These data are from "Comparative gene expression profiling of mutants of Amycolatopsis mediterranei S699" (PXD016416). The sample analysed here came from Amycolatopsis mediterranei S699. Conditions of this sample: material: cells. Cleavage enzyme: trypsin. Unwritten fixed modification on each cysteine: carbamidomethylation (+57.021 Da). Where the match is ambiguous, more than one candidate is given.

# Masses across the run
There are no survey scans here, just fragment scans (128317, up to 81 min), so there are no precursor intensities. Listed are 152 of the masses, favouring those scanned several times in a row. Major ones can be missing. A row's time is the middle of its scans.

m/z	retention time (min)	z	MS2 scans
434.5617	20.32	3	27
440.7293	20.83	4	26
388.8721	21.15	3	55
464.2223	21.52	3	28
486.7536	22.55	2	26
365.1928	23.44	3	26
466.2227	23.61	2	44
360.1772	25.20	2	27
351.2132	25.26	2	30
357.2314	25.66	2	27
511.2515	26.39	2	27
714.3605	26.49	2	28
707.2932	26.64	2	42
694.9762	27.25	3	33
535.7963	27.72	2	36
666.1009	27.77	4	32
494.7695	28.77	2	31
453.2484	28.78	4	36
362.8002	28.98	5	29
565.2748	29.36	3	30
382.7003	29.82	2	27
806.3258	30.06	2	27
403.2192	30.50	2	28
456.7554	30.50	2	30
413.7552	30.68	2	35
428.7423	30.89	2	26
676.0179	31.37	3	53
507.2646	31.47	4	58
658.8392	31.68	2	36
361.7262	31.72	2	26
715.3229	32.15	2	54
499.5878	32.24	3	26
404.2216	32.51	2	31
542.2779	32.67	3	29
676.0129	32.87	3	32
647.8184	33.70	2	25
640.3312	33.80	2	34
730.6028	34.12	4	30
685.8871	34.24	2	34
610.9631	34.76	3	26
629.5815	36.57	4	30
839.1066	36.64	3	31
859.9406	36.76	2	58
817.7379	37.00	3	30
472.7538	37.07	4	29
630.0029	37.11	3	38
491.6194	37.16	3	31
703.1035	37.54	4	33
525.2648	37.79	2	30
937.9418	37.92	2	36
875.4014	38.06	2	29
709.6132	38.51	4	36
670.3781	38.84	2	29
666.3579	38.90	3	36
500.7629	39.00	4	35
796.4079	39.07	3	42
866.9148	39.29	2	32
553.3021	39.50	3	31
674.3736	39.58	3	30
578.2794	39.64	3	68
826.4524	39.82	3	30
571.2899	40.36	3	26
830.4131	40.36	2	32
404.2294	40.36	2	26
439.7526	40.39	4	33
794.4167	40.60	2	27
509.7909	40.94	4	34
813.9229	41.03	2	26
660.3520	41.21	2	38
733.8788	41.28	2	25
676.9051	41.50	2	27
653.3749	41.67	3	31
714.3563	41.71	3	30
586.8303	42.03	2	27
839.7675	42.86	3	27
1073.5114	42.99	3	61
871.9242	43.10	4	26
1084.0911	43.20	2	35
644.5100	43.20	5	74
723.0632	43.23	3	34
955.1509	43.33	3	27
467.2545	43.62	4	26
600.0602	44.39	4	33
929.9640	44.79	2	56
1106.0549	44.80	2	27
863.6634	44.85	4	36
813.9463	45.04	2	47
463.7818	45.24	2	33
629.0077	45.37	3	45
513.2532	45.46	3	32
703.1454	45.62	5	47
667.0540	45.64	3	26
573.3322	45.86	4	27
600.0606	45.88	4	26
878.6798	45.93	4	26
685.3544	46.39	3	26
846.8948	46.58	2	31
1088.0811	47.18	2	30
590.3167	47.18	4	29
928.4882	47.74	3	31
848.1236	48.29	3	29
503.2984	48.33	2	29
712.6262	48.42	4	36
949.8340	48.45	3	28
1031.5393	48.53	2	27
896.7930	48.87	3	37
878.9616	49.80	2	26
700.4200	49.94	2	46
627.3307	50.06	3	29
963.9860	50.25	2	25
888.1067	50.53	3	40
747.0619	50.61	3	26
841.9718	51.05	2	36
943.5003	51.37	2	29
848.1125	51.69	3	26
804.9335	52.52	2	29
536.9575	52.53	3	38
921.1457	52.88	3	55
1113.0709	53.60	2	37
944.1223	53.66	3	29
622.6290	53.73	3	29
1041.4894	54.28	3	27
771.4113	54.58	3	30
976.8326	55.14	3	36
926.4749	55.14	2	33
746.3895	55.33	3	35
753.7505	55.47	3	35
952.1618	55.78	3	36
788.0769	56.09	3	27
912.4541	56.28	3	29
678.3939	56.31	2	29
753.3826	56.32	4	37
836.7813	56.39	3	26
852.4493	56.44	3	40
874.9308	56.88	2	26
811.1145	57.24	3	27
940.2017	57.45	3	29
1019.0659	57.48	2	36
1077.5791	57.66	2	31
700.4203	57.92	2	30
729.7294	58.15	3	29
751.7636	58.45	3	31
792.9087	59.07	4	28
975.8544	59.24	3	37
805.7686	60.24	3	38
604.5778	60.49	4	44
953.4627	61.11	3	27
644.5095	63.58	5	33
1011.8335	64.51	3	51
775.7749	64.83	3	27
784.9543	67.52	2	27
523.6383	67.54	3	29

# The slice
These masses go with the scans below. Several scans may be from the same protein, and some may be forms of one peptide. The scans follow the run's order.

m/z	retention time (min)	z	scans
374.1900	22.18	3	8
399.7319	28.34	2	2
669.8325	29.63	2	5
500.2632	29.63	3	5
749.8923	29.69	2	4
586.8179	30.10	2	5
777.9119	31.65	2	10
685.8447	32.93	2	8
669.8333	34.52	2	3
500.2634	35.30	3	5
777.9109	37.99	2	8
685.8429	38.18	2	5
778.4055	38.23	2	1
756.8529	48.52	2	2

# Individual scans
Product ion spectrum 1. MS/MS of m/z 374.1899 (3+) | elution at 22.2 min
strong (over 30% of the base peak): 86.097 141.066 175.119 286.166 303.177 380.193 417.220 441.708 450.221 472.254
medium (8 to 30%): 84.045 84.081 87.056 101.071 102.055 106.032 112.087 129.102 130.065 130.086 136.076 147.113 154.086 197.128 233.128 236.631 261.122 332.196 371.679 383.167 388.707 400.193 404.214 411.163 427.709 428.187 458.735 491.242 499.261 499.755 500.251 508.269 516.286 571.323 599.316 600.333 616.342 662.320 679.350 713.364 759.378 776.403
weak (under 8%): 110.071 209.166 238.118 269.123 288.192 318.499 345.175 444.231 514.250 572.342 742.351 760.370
Call: not identified

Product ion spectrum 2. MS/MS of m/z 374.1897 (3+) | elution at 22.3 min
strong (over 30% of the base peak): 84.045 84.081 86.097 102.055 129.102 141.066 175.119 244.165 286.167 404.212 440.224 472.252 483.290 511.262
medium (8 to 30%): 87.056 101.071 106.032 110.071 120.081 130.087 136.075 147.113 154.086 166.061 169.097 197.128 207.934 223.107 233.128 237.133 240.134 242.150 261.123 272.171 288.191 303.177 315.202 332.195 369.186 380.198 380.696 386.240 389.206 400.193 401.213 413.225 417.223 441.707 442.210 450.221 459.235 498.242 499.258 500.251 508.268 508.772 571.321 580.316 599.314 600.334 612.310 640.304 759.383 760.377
Call: M(ox)LMTRAEPR
Assignment confidence: very weak
Not ruled out: M(ox)IDARSDAPK picked at isotope +1 [very weak]
Peaks accounted for (top candidate):
- immonium L/I, 86.097
- y(4), 472.252
- y(1), 175.119
- immonium E, 102.055
- immonium E-H2O, 84.045
- y(3), 401.213
- y(2), 272.171
- b(2)-CH4SO, 197.128
- b(2), 261.123
- a(2), 233.128

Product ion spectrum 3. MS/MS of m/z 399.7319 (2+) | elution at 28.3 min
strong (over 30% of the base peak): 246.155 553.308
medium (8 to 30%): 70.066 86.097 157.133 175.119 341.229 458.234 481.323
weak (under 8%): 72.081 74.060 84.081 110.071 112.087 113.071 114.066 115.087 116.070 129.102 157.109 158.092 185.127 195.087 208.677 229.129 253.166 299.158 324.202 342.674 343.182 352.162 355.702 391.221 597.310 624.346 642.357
Call: ALRPDAR
Assignment confidence: strong
Not ruled out: none in contention
Peaks accounted for:
- y(2), 246.155
- b(5), 553.308
- a(2), 157.133
- y(4), 458.234
- y(1), 175.119
- immonium P, 70.066
- immonium L/I, 86.097
- b(3), 341.229
- b(2), 185.127
- y(5)-NH3, 597.310
- immonium R-NH3, 112.087
- y(1)-NH3, 158.092
- y(2)-NH3, 229.129
- b(3)-NH3, 324.202
- y(5)-NH3 2+, 299.158
- prec-NH3 2+, 391.221
- b(6), 624.346
- y(6)-NH3 2+, 355.702
- y(1)-H2O, 157.109

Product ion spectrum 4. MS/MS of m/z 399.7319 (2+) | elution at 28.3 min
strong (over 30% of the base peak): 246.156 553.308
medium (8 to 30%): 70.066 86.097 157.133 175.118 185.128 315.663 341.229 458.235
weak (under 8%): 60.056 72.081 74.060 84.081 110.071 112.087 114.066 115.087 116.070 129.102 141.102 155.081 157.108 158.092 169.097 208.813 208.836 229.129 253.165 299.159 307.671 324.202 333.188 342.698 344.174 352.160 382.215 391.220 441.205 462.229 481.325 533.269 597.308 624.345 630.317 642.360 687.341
The same precursor as scan 3 and at about the same time. The peaks in common include scan 3's b(2), b(3), b(5), b(6), y(1), y(2) and y(4).
Call: ALRPDAR
Assignment confidence: strong
Not ruled out: none in contention
Peaks accounted for:
- y(2), 246.156
- b(5), 553.308
- immonium L/I, 86.097
- immonium P, 70.066
- a(2), 157.133
- y(4), 458.235
- y(1), 175.118
- b(3), 341.229
- b(2), 185.128
- immonium R-NH3, 112.087
- y(1)-NH3, 158.092
- y(5)-NH3, 597.308
- y(2)-NH3, 229.129
- b(3)-NH3, 324.202
- prec-NH3 2+, 391.220
- b(6), 624.345
- y(5)-NH3 2+, 299.159
- y(1)-H2O, 157.108
- y(4)-NH3, 441.205
- y(5) 2+, 307.671
Probable co-eluting peptide: IGPAEASR [z=2] - y(3) 333.188, y(4) 462.229, y(5) 533.269, y(6) 630.317, y(7) 687.341

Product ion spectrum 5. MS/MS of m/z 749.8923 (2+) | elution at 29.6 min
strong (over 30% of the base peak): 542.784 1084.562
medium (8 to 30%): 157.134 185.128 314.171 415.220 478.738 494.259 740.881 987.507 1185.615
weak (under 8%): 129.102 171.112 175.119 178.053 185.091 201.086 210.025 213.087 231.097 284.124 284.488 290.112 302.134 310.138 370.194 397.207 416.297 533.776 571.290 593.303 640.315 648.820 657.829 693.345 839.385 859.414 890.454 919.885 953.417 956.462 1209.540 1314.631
Call: LAETPPSEEELRK
Assignment confidence: very strong
Not ruled out: none in contention
Peaks accounted for:
- y(9) 2+, 542.784
- y(9), 1084.562
- b(2), 185.128
- y(8), 987.507
- b(3), 314.171
- y(8) 2+, 494.259
- a(2), 157.134
- y(10), 1185.615
- b(4), 415.220
- prec-H2O 2+, 740.881
- internal-ET, 231.097
- internal-ET-H2O, 213.087
- y(10) 2+, 593.303
- b(4)-H2O, 397.207
- y(3), 416.297
- y(11)-H2O 2+, 648.820
- internal-AET, 302.134
- y(12) 2+, 693.345
- y(7), 890.454
- internal-PS, 185.091
- internal-AET-H2O, 284.124
- y(11) 2+, 657.829
- y(9)-H2O 2+, 533.776
- internal-AE, 201.086
- y(1)-H2O, 129.102

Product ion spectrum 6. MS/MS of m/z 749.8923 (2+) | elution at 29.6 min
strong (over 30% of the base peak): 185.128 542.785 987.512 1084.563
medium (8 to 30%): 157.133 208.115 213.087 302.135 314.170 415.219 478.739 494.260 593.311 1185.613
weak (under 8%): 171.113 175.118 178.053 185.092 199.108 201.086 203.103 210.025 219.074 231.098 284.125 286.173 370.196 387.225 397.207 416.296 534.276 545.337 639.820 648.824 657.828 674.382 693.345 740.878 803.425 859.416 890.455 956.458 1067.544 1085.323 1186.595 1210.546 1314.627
The same precursor as scan 5 and at about the same time. Shared peaks include scan 5's y(8), y(8) 2+, y(9), y(9) 2+, y(10), y(10) 2+, y(11) 2+ and y(12) 2+.
Call: LAETPPSEEELRK
Assignment confidence: very strong
Not ruled out: none in contention
Peaks accounted for:
- y(9) 2+, 542.785
- y(9), 1084.563
- b(2), 185.128
- y(8), 987.512
- b(3), 314.170
- y(8) 2+, 494.260
- a(2), 157.133
- y(10) 2+, 593.311
- b(4), 415.219
- y(10), 1185.613
- internal-AET, 302.135
- internal-ET-H2O, 213.087
- internal-ET, 231.098
- internal-AE, 201.086
- b(4)-H2O, 397.207
- internal-PS, 185.092
- prec-H2O 2+, 740.878
- y(11)-H2O 2+, 648.824
- internal-AET-H2O, 284.125
- y(3), 416.296
- y(7), 890.455
- y(12) 2+, 693.345
- internal-TP, 199.108
- a(3), 286.173
- y(9)-NH3 2+, 534.276
- a(4), 387.225
- y(6), 803.425
- y(9)-NH3, 1067.544
- y(5), 674.382
- internal-TP-CO, 171.113
- y(4), 545.337
- y(11) 2+, 657.828
- internal-ET-CO, 203.103

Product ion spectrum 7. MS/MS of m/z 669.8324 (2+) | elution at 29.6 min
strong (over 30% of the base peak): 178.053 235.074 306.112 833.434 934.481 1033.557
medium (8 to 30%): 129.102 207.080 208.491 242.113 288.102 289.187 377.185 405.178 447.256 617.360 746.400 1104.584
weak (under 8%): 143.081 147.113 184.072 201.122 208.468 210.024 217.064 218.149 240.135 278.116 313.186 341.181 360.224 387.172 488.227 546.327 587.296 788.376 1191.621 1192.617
Call: M(ox)SAVTSEAVSAAAK
Assignment confidence: very strong
Not ruled out: none in contention
Peaks accounted for:
- b(2), 235.074
- y(10), 934.481
- b(3), 306.112
- y(11), 1033.557
- y(9), 833.434
- y(5), 447.256
- a(2), 207.080
- y(7), 617.360
- y(12), 1104.584
- b(3)-H2O, 288.102
- y(8), 746.400
- b(4), 405.178
- a(4), 377.185
- y(3), 289.187
- b(3)-CH4SO, 242.113
- y(1)-H2O, 129.102
- b(2)-H2O, 217.064
- a(3), 278.116
- y(2), 218.149
- y(6), 546.327
- internal-AA, 143.081
- y(13) iso1, 1192.617
- y(4), 360.224
- y(13), 1191.621
- b(4)-H2O, 387.172
- b(4)-CH4SO, 341.181
- y(2)-NH3, 201.122
- y(1), 147.113

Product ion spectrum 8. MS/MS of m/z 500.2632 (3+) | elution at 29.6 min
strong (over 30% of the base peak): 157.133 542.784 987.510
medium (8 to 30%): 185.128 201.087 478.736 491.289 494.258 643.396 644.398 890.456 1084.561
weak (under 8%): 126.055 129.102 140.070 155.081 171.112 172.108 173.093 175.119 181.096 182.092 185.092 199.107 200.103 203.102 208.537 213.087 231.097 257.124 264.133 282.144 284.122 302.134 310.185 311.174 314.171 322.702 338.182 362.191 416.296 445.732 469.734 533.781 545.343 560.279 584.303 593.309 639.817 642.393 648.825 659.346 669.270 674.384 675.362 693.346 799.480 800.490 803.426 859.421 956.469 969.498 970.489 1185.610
The same neutral mass as scan 5, at another charge and at about the same time. Shared peaks include scan 5's y(7), y(8), y(8) 2+, y(9), y(9) 2+, y(10), y(10) 2+ and y(12) 2+.
Call: LAETPPSEEELRK
Assignment confidence: very strong
Not ruled out: none in contention
Peaks accounted for:
- y(9) 2+, 542.784
- a(2), 157.133
- y(8), 987.510
- y(8) 2+, 494.258
- b(2), 185.128
- y(9), 1084.561
- internal-AE, 201.087
- y(7), 890.456
- internal-TP-CO, 171.112
- y(10) 2+, 593.309
- y(3), 416.296
- y(5), 674.384
- internal-PS, 185.092
- internal-ET-H2O, 213.087
- y(1)-H2O, 129.102
- y(9)-H2O 2+, 533.781
- y(11)-H2O 2+, 648.825
- internal-TP, 199.107
- y(6), 803.426
- internal-AE-CO, 173.093
- y(4), 545.343
- internal-AET, 302.134
- b(3), 314.171
- internal-ET-CO, 203.102
- y(10)-H2O 2+, 584.303
- internal-ET, 231.097
- y(12) 2+, 693.346
- internal-PPS-H2O, 264.133
- internal-PPSEEE, 669.270
- internal-TP-H2O, 181.096
- y(8)-NH3, 970.489
- y(7) 2+, 445.732
- y(8)-H2O, 969.498
- internal-PPS, 282.144
- internal-AET-H2O, 284.122
- y(10), 1185.610

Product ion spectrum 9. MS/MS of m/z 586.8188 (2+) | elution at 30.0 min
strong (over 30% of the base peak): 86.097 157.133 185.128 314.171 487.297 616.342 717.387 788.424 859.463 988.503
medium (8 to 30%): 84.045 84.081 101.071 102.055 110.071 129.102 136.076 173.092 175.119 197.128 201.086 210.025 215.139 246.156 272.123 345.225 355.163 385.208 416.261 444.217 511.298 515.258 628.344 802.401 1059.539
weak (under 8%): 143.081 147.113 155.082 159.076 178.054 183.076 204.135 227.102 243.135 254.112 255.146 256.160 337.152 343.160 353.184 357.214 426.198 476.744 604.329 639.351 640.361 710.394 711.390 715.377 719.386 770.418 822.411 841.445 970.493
Call: LAEAATEAAVAR
Assignment confidence: very strong
Not ruled out: none in contention
Peaks accounted for:
- immonium L/I, 86.097
- b(2), 185.128
- y(7), 717.387
- y(8), 788.424
- y(9), 859.463
- a(2), 157.133
- y(6), 616.342
- y(10), 988.503
- y(5), 487.297
- b(3), 314.171
- y(1), 175.119
- internal-AE, 201.086
- internal-AEA, 272.123
- y(4), 416.261
- y(11), 1059.539
- internal-AT, 173.092
- immonium E, 102.055
- b(4), 385.208
- immonium E-H2O, 84.045
- y(2), 246.156
- y(3), 345.225
- internal-AEAA, 343.160
- internal-AT-H2O, 155.082
- y(8)-H2O, 770.418
- y(10)-H2O, 970.493
- y(9)-H2O, 841.445
- a(4), 357.214
- internal-AEA-H2O, 254.112
- internal-AA, 143.081
- internal-AE-H2O, 183.076

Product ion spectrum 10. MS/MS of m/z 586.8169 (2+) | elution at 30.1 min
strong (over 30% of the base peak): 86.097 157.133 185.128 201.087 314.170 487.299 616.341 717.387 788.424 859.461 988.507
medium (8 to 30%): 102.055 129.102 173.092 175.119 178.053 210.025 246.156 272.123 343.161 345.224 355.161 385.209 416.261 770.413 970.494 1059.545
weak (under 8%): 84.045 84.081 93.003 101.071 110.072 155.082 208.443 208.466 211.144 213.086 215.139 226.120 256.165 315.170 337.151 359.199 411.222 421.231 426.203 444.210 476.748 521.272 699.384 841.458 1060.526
Same precursor as scan 9 and at about the same time. Shared peaks include that scan's y(4), y(5), y(6), y(7), y(8), y(9), y(10) and y(11).
Call: LAEAATEAAVAR
Assignment confidence: very strong
Not ruled out: none in contention
Peaks accounted for:
- b(2), 185.128
- y(7), 717.387
- y(8), 788.424
- immonium L/I, 86.097
- y(9), 859.461
- a(2), 157.133
- y(10), 988.507
- y(5), 487.299
- y(6), 616.341
- b(3), 314.170
- internal-AE, 201.087
- y(1), 175.119
- internal-AEA, 272.123
- y(11), 1059.545
- y(4), 416.261
- internal-AT, 173.092
- b(4), 385.209
- y(10)-H2O, 970.494
- immonium E, 102.055
- y(2), 246.156
- internal-AEAA, 343.161
- y(3), 345.224
- y(8)-H2O, 770.413
- internal-AT-H2O, 155.082
- y(9)-H2O 2+, 421.231
- y(11)-H2O 2+, 521.272
- y(7) 2+, 359.199
- y(7)-H2O, 699.384
- immonium E-H2O, 84.045
- y(9)-H2O, 841.458

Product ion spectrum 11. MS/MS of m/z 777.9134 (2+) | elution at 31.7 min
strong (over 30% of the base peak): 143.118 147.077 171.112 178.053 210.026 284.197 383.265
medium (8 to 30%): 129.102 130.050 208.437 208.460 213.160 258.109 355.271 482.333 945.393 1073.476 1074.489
Call: AVLVVKPASEGNNEQ
Assignment confidence: strong
Not ruled out: none in contention
Peaks accounted for:
- b(3), 284.197
- b(2), 171.112
- b(4), 383.265
- y(1), 147.077
- a(2), 143.118
- y(1)-NH3, 130.050
- y(10) iso1, 1074.489
- y(9), 945.393
- b(5), 482.333
- y(2)-H2O, 258.109
- y(10), 1073.476
- a(4), 355.271
- internal-VL, 213.160

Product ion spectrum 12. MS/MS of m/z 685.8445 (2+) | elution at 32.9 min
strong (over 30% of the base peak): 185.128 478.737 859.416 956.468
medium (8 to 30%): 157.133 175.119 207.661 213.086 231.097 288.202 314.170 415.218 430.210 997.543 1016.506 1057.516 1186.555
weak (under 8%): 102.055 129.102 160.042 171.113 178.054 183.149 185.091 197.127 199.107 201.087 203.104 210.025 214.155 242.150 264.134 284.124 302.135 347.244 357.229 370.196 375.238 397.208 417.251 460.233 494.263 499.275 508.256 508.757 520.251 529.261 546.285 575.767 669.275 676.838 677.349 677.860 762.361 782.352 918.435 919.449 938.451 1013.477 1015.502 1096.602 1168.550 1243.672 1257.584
Compared with scan 8, the neutral mass is about 128.09 Da lighter. Recurring here: scan 8's b(2) and b(3). Moved by the same mass, divided by the ion's charge: that scan's y(3) to 288.202 (y(2) here), y(5) to 546.285 (y(4) here), y(7) to 762.361 (y(6) here), y(8) to 859.416 (y(7) here), y(8) 2+ to 430.210 (y(7) 2+ here).
Call: LAETPPSEEELR
Assignment confidence: very strong
Not ruled out: none in contention
Peaks accounted for:
- y(8), 956.468
- y(8) 2+, 478.737
- b(2), 185.128
- y(7), 859.416
- a(2), 157.133
- b(3), 314.170
- y(9), 1057.516
- y(2), 288.202
- y(7) 2+, 430.210
- b(4), 415.218
- y(10), 1186.555
- y(1), 175.119
- internal-ET-H2O, 213.086
- internal-ET, 231.097
- internal-AET, 302.135
- y(6), 762.361
- internal-PS, 185.091
- internal-TP-CO, 171.113
- internal-AE, 201.087
- b(4)-H2O, 397.208
- y(4), 546.285
- y(8)-H2O, 938.451
- internal-PPSEEE, 669.275
- prec-H2O 2+, 676.838
- internal-AET-H2O, 284.124
- y(11), 1257.584
- y(10)-H2O, 1168.550
- internal-ET-CO, 203.104
- immonium E, 102.055
- y(9)-H2O 2+, 520.251
- internal-TP, 199.107
- y(9) 2+, 529.261
- b(5)-H2O, 494.263

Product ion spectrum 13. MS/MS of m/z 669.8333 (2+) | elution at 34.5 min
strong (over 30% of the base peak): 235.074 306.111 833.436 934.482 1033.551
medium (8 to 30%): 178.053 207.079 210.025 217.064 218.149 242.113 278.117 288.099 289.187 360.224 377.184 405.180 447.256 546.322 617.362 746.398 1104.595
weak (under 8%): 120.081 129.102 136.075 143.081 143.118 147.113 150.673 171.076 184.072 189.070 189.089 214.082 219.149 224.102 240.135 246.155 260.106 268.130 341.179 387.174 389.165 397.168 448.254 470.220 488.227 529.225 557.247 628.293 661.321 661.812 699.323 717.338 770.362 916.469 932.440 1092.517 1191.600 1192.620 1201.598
Same precursor as scan 7, but 5 min later. Recurring here: scan 7's y(5), y(6), y(7), y(8), y(9), y(10), y(11) and y(12).
Call: M(ox)SAVTSEAVSAAAK
Assignment confidence: very strong
Not ruled out: none in contention
Peaks accounted for:
- b(2), 235.074
- y(10), 934.482
- b(3), 306.111
- y(9), 833.436
- y(11), 1033.551
- y(5), 447.256
- a(2), 207.079
- y(12), 1104.595
- y(7), 617.362
- b(3)-H2O, 288.099
- y(8), 746.398
- b(4), 405.180
- a(4), 377.184
- y(3), 289.187
- b(2)-H2O, 217.064
- y(6), 546.322
- b(3)-CH4SO, 242.113
- y(4), 360.224
- a(3), 278.117
- y(2), 218.149
- b(2)-CH4SO, 171.076
- b(4)-CH4SO, 341.179
- y(1)-H2O, 129.102
- internal-AA, 143.081
- y(10)-H2O, 916.469
- internal-TSEA, 389.165
- y(1), 147.113
- prec-NH3 2+, 661.321

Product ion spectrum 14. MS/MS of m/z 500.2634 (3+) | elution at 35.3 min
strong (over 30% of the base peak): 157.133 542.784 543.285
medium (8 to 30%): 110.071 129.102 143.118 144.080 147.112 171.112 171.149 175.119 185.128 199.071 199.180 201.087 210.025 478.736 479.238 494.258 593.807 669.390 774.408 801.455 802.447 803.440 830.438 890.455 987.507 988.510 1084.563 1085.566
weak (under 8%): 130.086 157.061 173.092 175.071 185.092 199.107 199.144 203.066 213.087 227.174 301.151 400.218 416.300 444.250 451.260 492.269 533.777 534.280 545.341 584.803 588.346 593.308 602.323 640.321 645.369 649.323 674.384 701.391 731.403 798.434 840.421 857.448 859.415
The same precursor as scan 8, but 6 min later. The peaks in common include scan 8's y(4), y(5), y(7), y(8), y(8) 2+, y(9), y(9) 2+ and y(10) 2+.
Call: LAETPPSEEELRK
Assignment confidence: very strong
Not ruled out: none in contention
Peaks accounted for:
- y(9) 2+, 542.784
- a(2), 157.133
- y(8) iso1, 988.510
- y(8), 987.507
- b(2), 185.128
- y(8) 2+, 494.258
- y(9) iso1, 1085.566
- y(1)-H2O, 129.102
- y(9), 1084.563
- y(7), 890.455
- y(1), 147.112
- y(3), 416.300
- y(5), 674.384
- y(10) 2+, 593.308
- y(11)-NH3 2+, 649.323
- y(1)-NH3, 130.086
- y(4), 545.341
- y(9)-H2O 2+, 533.777

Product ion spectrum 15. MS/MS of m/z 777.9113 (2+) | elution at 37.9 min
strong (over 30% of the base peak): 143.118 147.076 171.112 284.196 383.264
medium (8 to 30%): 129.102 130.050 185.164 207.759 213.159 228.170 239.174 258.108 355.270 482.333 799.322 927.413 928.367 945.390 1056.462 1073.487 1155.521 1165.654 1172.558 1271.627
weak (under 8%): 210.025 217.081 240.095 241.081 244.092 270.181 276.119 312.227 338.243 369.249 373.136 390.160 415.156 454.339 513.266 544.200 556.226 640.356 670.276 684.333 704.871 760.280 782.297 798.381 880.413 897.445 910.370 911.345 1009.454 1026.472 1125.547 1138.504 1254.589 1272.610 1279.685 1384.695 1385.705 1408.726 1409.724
Same precursor as scan 11, but 6 min later. Recurring here: scan 11's b(2), b(3), b(4), b(5), y(1), y(9) and y(10).
Call: AVLVVKPASEGNNEQ
Assignment confidence: very strong
Not ruled out: none in contention
Peaks accounted for:
- b(3), 284.196
- b(4), 383.264
- b(2), 171.112
- y(1), 147.076
- a(2), 143.118
- y(9), 945.390
- y(2)-H2O, 258.108
- y(1)-NH3, 130.050
- y(10), 1073.487
- internal-VL, 213.159
- y(11), 1172.558
- b(5), 482.333
- a(4), 355.270
- internal-VL-CO, 185.164
- y(9)-NH3, 928.367
- y(11)-NH3, 1155.521
- internal-VK, 228.170
- y(12), 1271.627
- y(10)-NH3, 1056.462
- b(12), 1165.654
- internal-VLV, 312.227
- y(2), 276.119
- b(14) iso1, 1409.724
- internal-NE, 244.092
- a(5), 454.339
- b(13), 1279.685
- b(14), 1408.726
- y(5)-NH3, 544.200
- internal-SE, 217.081
- y(13) iso1, 1385.705
- internal-EGNN, 415.156
- y(13), 1384.695
- y(12)-NH3, 1254.589
- b(13) 2+, 640.356
- y(3), 390.160
- y(7)-NH3, 760.280
- b(14) 2+, 704.871
- y(3)-NH3, 373.136

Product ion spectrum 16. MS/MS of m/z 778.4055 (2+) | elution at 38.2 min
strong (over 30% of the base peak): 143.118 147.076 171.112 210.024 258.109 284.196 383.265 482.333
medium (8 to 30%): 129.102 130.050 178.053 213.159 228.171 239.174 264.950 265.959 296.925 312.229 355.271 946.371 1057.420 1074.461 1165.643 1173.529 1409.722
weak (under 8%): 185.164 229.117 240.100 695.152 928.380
Relative to scan 11, the neutral mass is about 0.98 Da heavier. The peaks in common include that scan's b(2), b(3), b(4), b(5) and y(1). Moved by the same mass: that scan's y(9) to 946.371, y(10) to 1074.461.
Call: AVLVVKPASEGNN(deam)EQ
Assignment confidence: moderate
Not ruled out: AVLVVKPASEGN(deam)NEQ [very weak]
Peaks accounted for (top candidate):
- b(3), 284.196
- b(4), 383.265
- y(1), 147.076
- b(2), 171.112
- a(2), 143.118
- y(2)-H2O, 258.109
- b(5), 482.333
- y(10), 1074.461
- y(11), 1173.529
- y(1)-NH3, 130.050
- y(9), 946.371
- internal-VK, 228.171
- a(4), 355.271
- b(14), 1409.722
- internal-VL, 213.159
- internal-VLV, 312.229
- b(12), 1165.643
- internal-VL-CO, 185.164

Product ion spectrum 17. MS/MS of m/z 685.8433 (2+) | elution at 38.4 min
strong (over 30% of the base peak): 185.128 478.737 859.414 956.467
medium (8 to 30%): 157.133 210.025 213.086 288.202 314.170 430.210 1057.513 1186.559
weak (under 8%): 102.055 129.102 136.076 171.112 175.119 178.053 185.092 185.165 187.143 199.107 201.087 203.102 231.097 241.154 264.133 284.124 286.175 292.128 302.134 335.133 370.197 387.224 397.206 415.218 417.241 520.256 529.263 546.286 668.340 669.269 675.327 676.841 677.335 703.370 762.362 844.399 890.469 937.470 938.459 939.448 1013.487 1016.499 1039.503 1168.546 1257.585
The same precursor as scan 12, but 6 min later. Recurring here: scan 12's y(7), y(7) 2+, y(8), y(8) 2+, y(9), y(9) 2+, y(10) and y(11).
Call: LAETPPSEEELR
Assignment confidence: very strong
Not ruled out: none in contention
Peaks accounted for:
- y(8), 956.467
- y(8) 2+, 478.737
- b(2), 185.128
- y(7), 859.414
- a(2), 157.133
- y(9), 1057.513
- b(3), 314.170
- y(7) 2+, 430.210
- internal-ET-H2O, 213.086
- y(10), 1186.559
- y(2), 288.202
- b(4), 415.218
- internal-ET, 231.097
- y(6), 762.362
- internal-AET, 302.134
- internal-AE, 201.087
- y(1), 175.119
- internal-PS, 185.092
- y(10)-H2O, 1168.546
- y(8)-NH3, 939.448
- b(4)-H2O, 397.206
- internal-TP-CO, 171.112
- y(4), 546.286
- y(8)-H2O, 938.459
- immonium E, 102.055
- internal-ET-CO, 203.102
- internal-PPSEEE, 669.269
- y(11), 1257.585
- y(9) 2+, 529.263
- y(5), 675.327
- a(3), 286.175
- y(3), 417.241
- internal-AET-H2O, 284.124
- prec-NH3 2+, 677.335
- prec-H2O 2+, 676.841
- y(9)-H2O 2+, 520.256
- internal-TP, 199.107
- y(9)-H2O, 1039.503
- a(4), 387.224

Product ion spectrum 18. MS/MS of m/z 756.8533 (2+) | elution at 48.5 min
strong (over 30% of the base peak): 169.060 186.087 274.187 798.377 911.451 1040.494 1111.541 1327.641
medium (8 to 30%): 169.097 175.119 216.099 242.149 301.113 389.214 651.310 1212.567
Call: GQDTAELFFDDVR
Assignment confidence: very strong
Not ruled out: none in contention
Peaks accounted for:
- y(6), 798.377
- y(2), 274.187
- y(8), 1040.494
- y(7), 911.451
- b(2), 186.087
- b(2)-NH3, 169.060
- y(9), 1111.541
- y(3), 389.214
- y(5), 651.310
- y(1), 175.119
- b(3), 301.113

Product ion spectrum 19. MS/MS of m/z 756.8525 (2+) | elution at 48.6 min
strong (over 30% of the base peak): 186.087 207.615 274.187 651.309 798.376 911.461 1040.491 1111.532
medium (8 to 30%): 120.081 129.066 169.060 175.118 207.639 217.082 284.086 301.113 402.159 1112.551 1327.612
Same precursor as scan 18 and at about the same time. Shared peaks include that scan's b(3), y(1), y(2), y(5), y(6), y(7), y(8) and y(9).
Call: GQDTAELFFDDVR
Assignment confidence: very strong
Not ruled out: none in contention
Peaks accounted for:
- y(2), 274.187
- y(6), 798.376
- y(7), 911.461
- y(8), 1040.491
- b(2), 186.087
- y(9), 1111.532
- y(5), 651.309
- b(2)-NH3, 169.060
- immonium F, 120.081
- y(11), 1327.612
- y(1), 175.118
- b(3), 301.113
- internal-DT, 217.082
- b(4), 402.159
- b(3)-NH3, 284.086

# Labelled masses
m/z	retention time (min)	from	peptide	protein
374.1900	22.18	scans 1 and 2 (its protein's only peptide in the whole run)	M(ox)LMTRAEPR (only a guess)	ABA 3 protein (A0A9R0P5F2), if the peptide is right (rests on one peptide)
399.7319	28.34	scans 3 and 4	ALRPDAR	Peptidase M16 (A0A9R0U6M0)
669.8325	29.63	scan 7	M(ox)SAVTSEAVSAAAK	Peptidase M16 (A0A9R0U6M0)
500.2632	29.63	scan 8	LAETPPSEEELRK	Peptidase M16 (A0A9R0U6M0)
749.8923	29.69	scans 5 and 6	LAETPPSEEELRK	Peptidase M16 (A0A9R0U6M0)
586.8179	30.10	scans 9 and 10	LAEAATEAAVAR	Acyl-CoA dehydrogenase (A0A9R0U7Y7)
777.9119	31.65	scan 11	AVLVVKPASEGNNEQ	Peptidase M16 (A0A9R0U6M0)
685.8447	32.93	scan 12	LAETPPSEEELR	Peptidase M16 (A0A9R0U6M0)
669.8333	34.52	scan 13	M(ox)SAVTSEAVSAAAK	Peptidase M16 (A0A9R0U6M0)
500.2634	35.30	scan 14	LAETPPSEEELRK	Peptidase M16 (A0A9R0U6M0)
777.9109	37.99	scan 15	AVLVVKPASEGNNEQ	Peptidase M16 (A0A9R0U6M0)
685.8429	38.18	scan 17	LAETPPSEEELR	Peptidase M16 (A0A9R0U6M0)
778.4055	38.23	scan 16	AVLVVKPASEGNN(deam)EQ (site uncertain)	Peptidase M16 (A0A9R0U6M0)
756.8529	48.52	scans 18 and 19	GQDTAELFFDDVR	Acyl-CoA dehydrogenase (A0A9R0U7Y7)

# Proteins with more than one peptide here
- Scans 3, 4, 5, 6, 7, 8, 11, 12, 13, 14, 15, 16 and 17: 5 peptides of Peptidase M16 (RAM_05840, A0A9R0U6M0). These scans cover residues 340-352 and 395-430 of its 430 residues.
- Scans 9, 10, 18 and 19: 2 peptides of Acyl-CoA dehydrogenase (RAM_12600, A0A9R0U7Y7). These scans cover residues 211-223 and 291-302 of its 383 residues.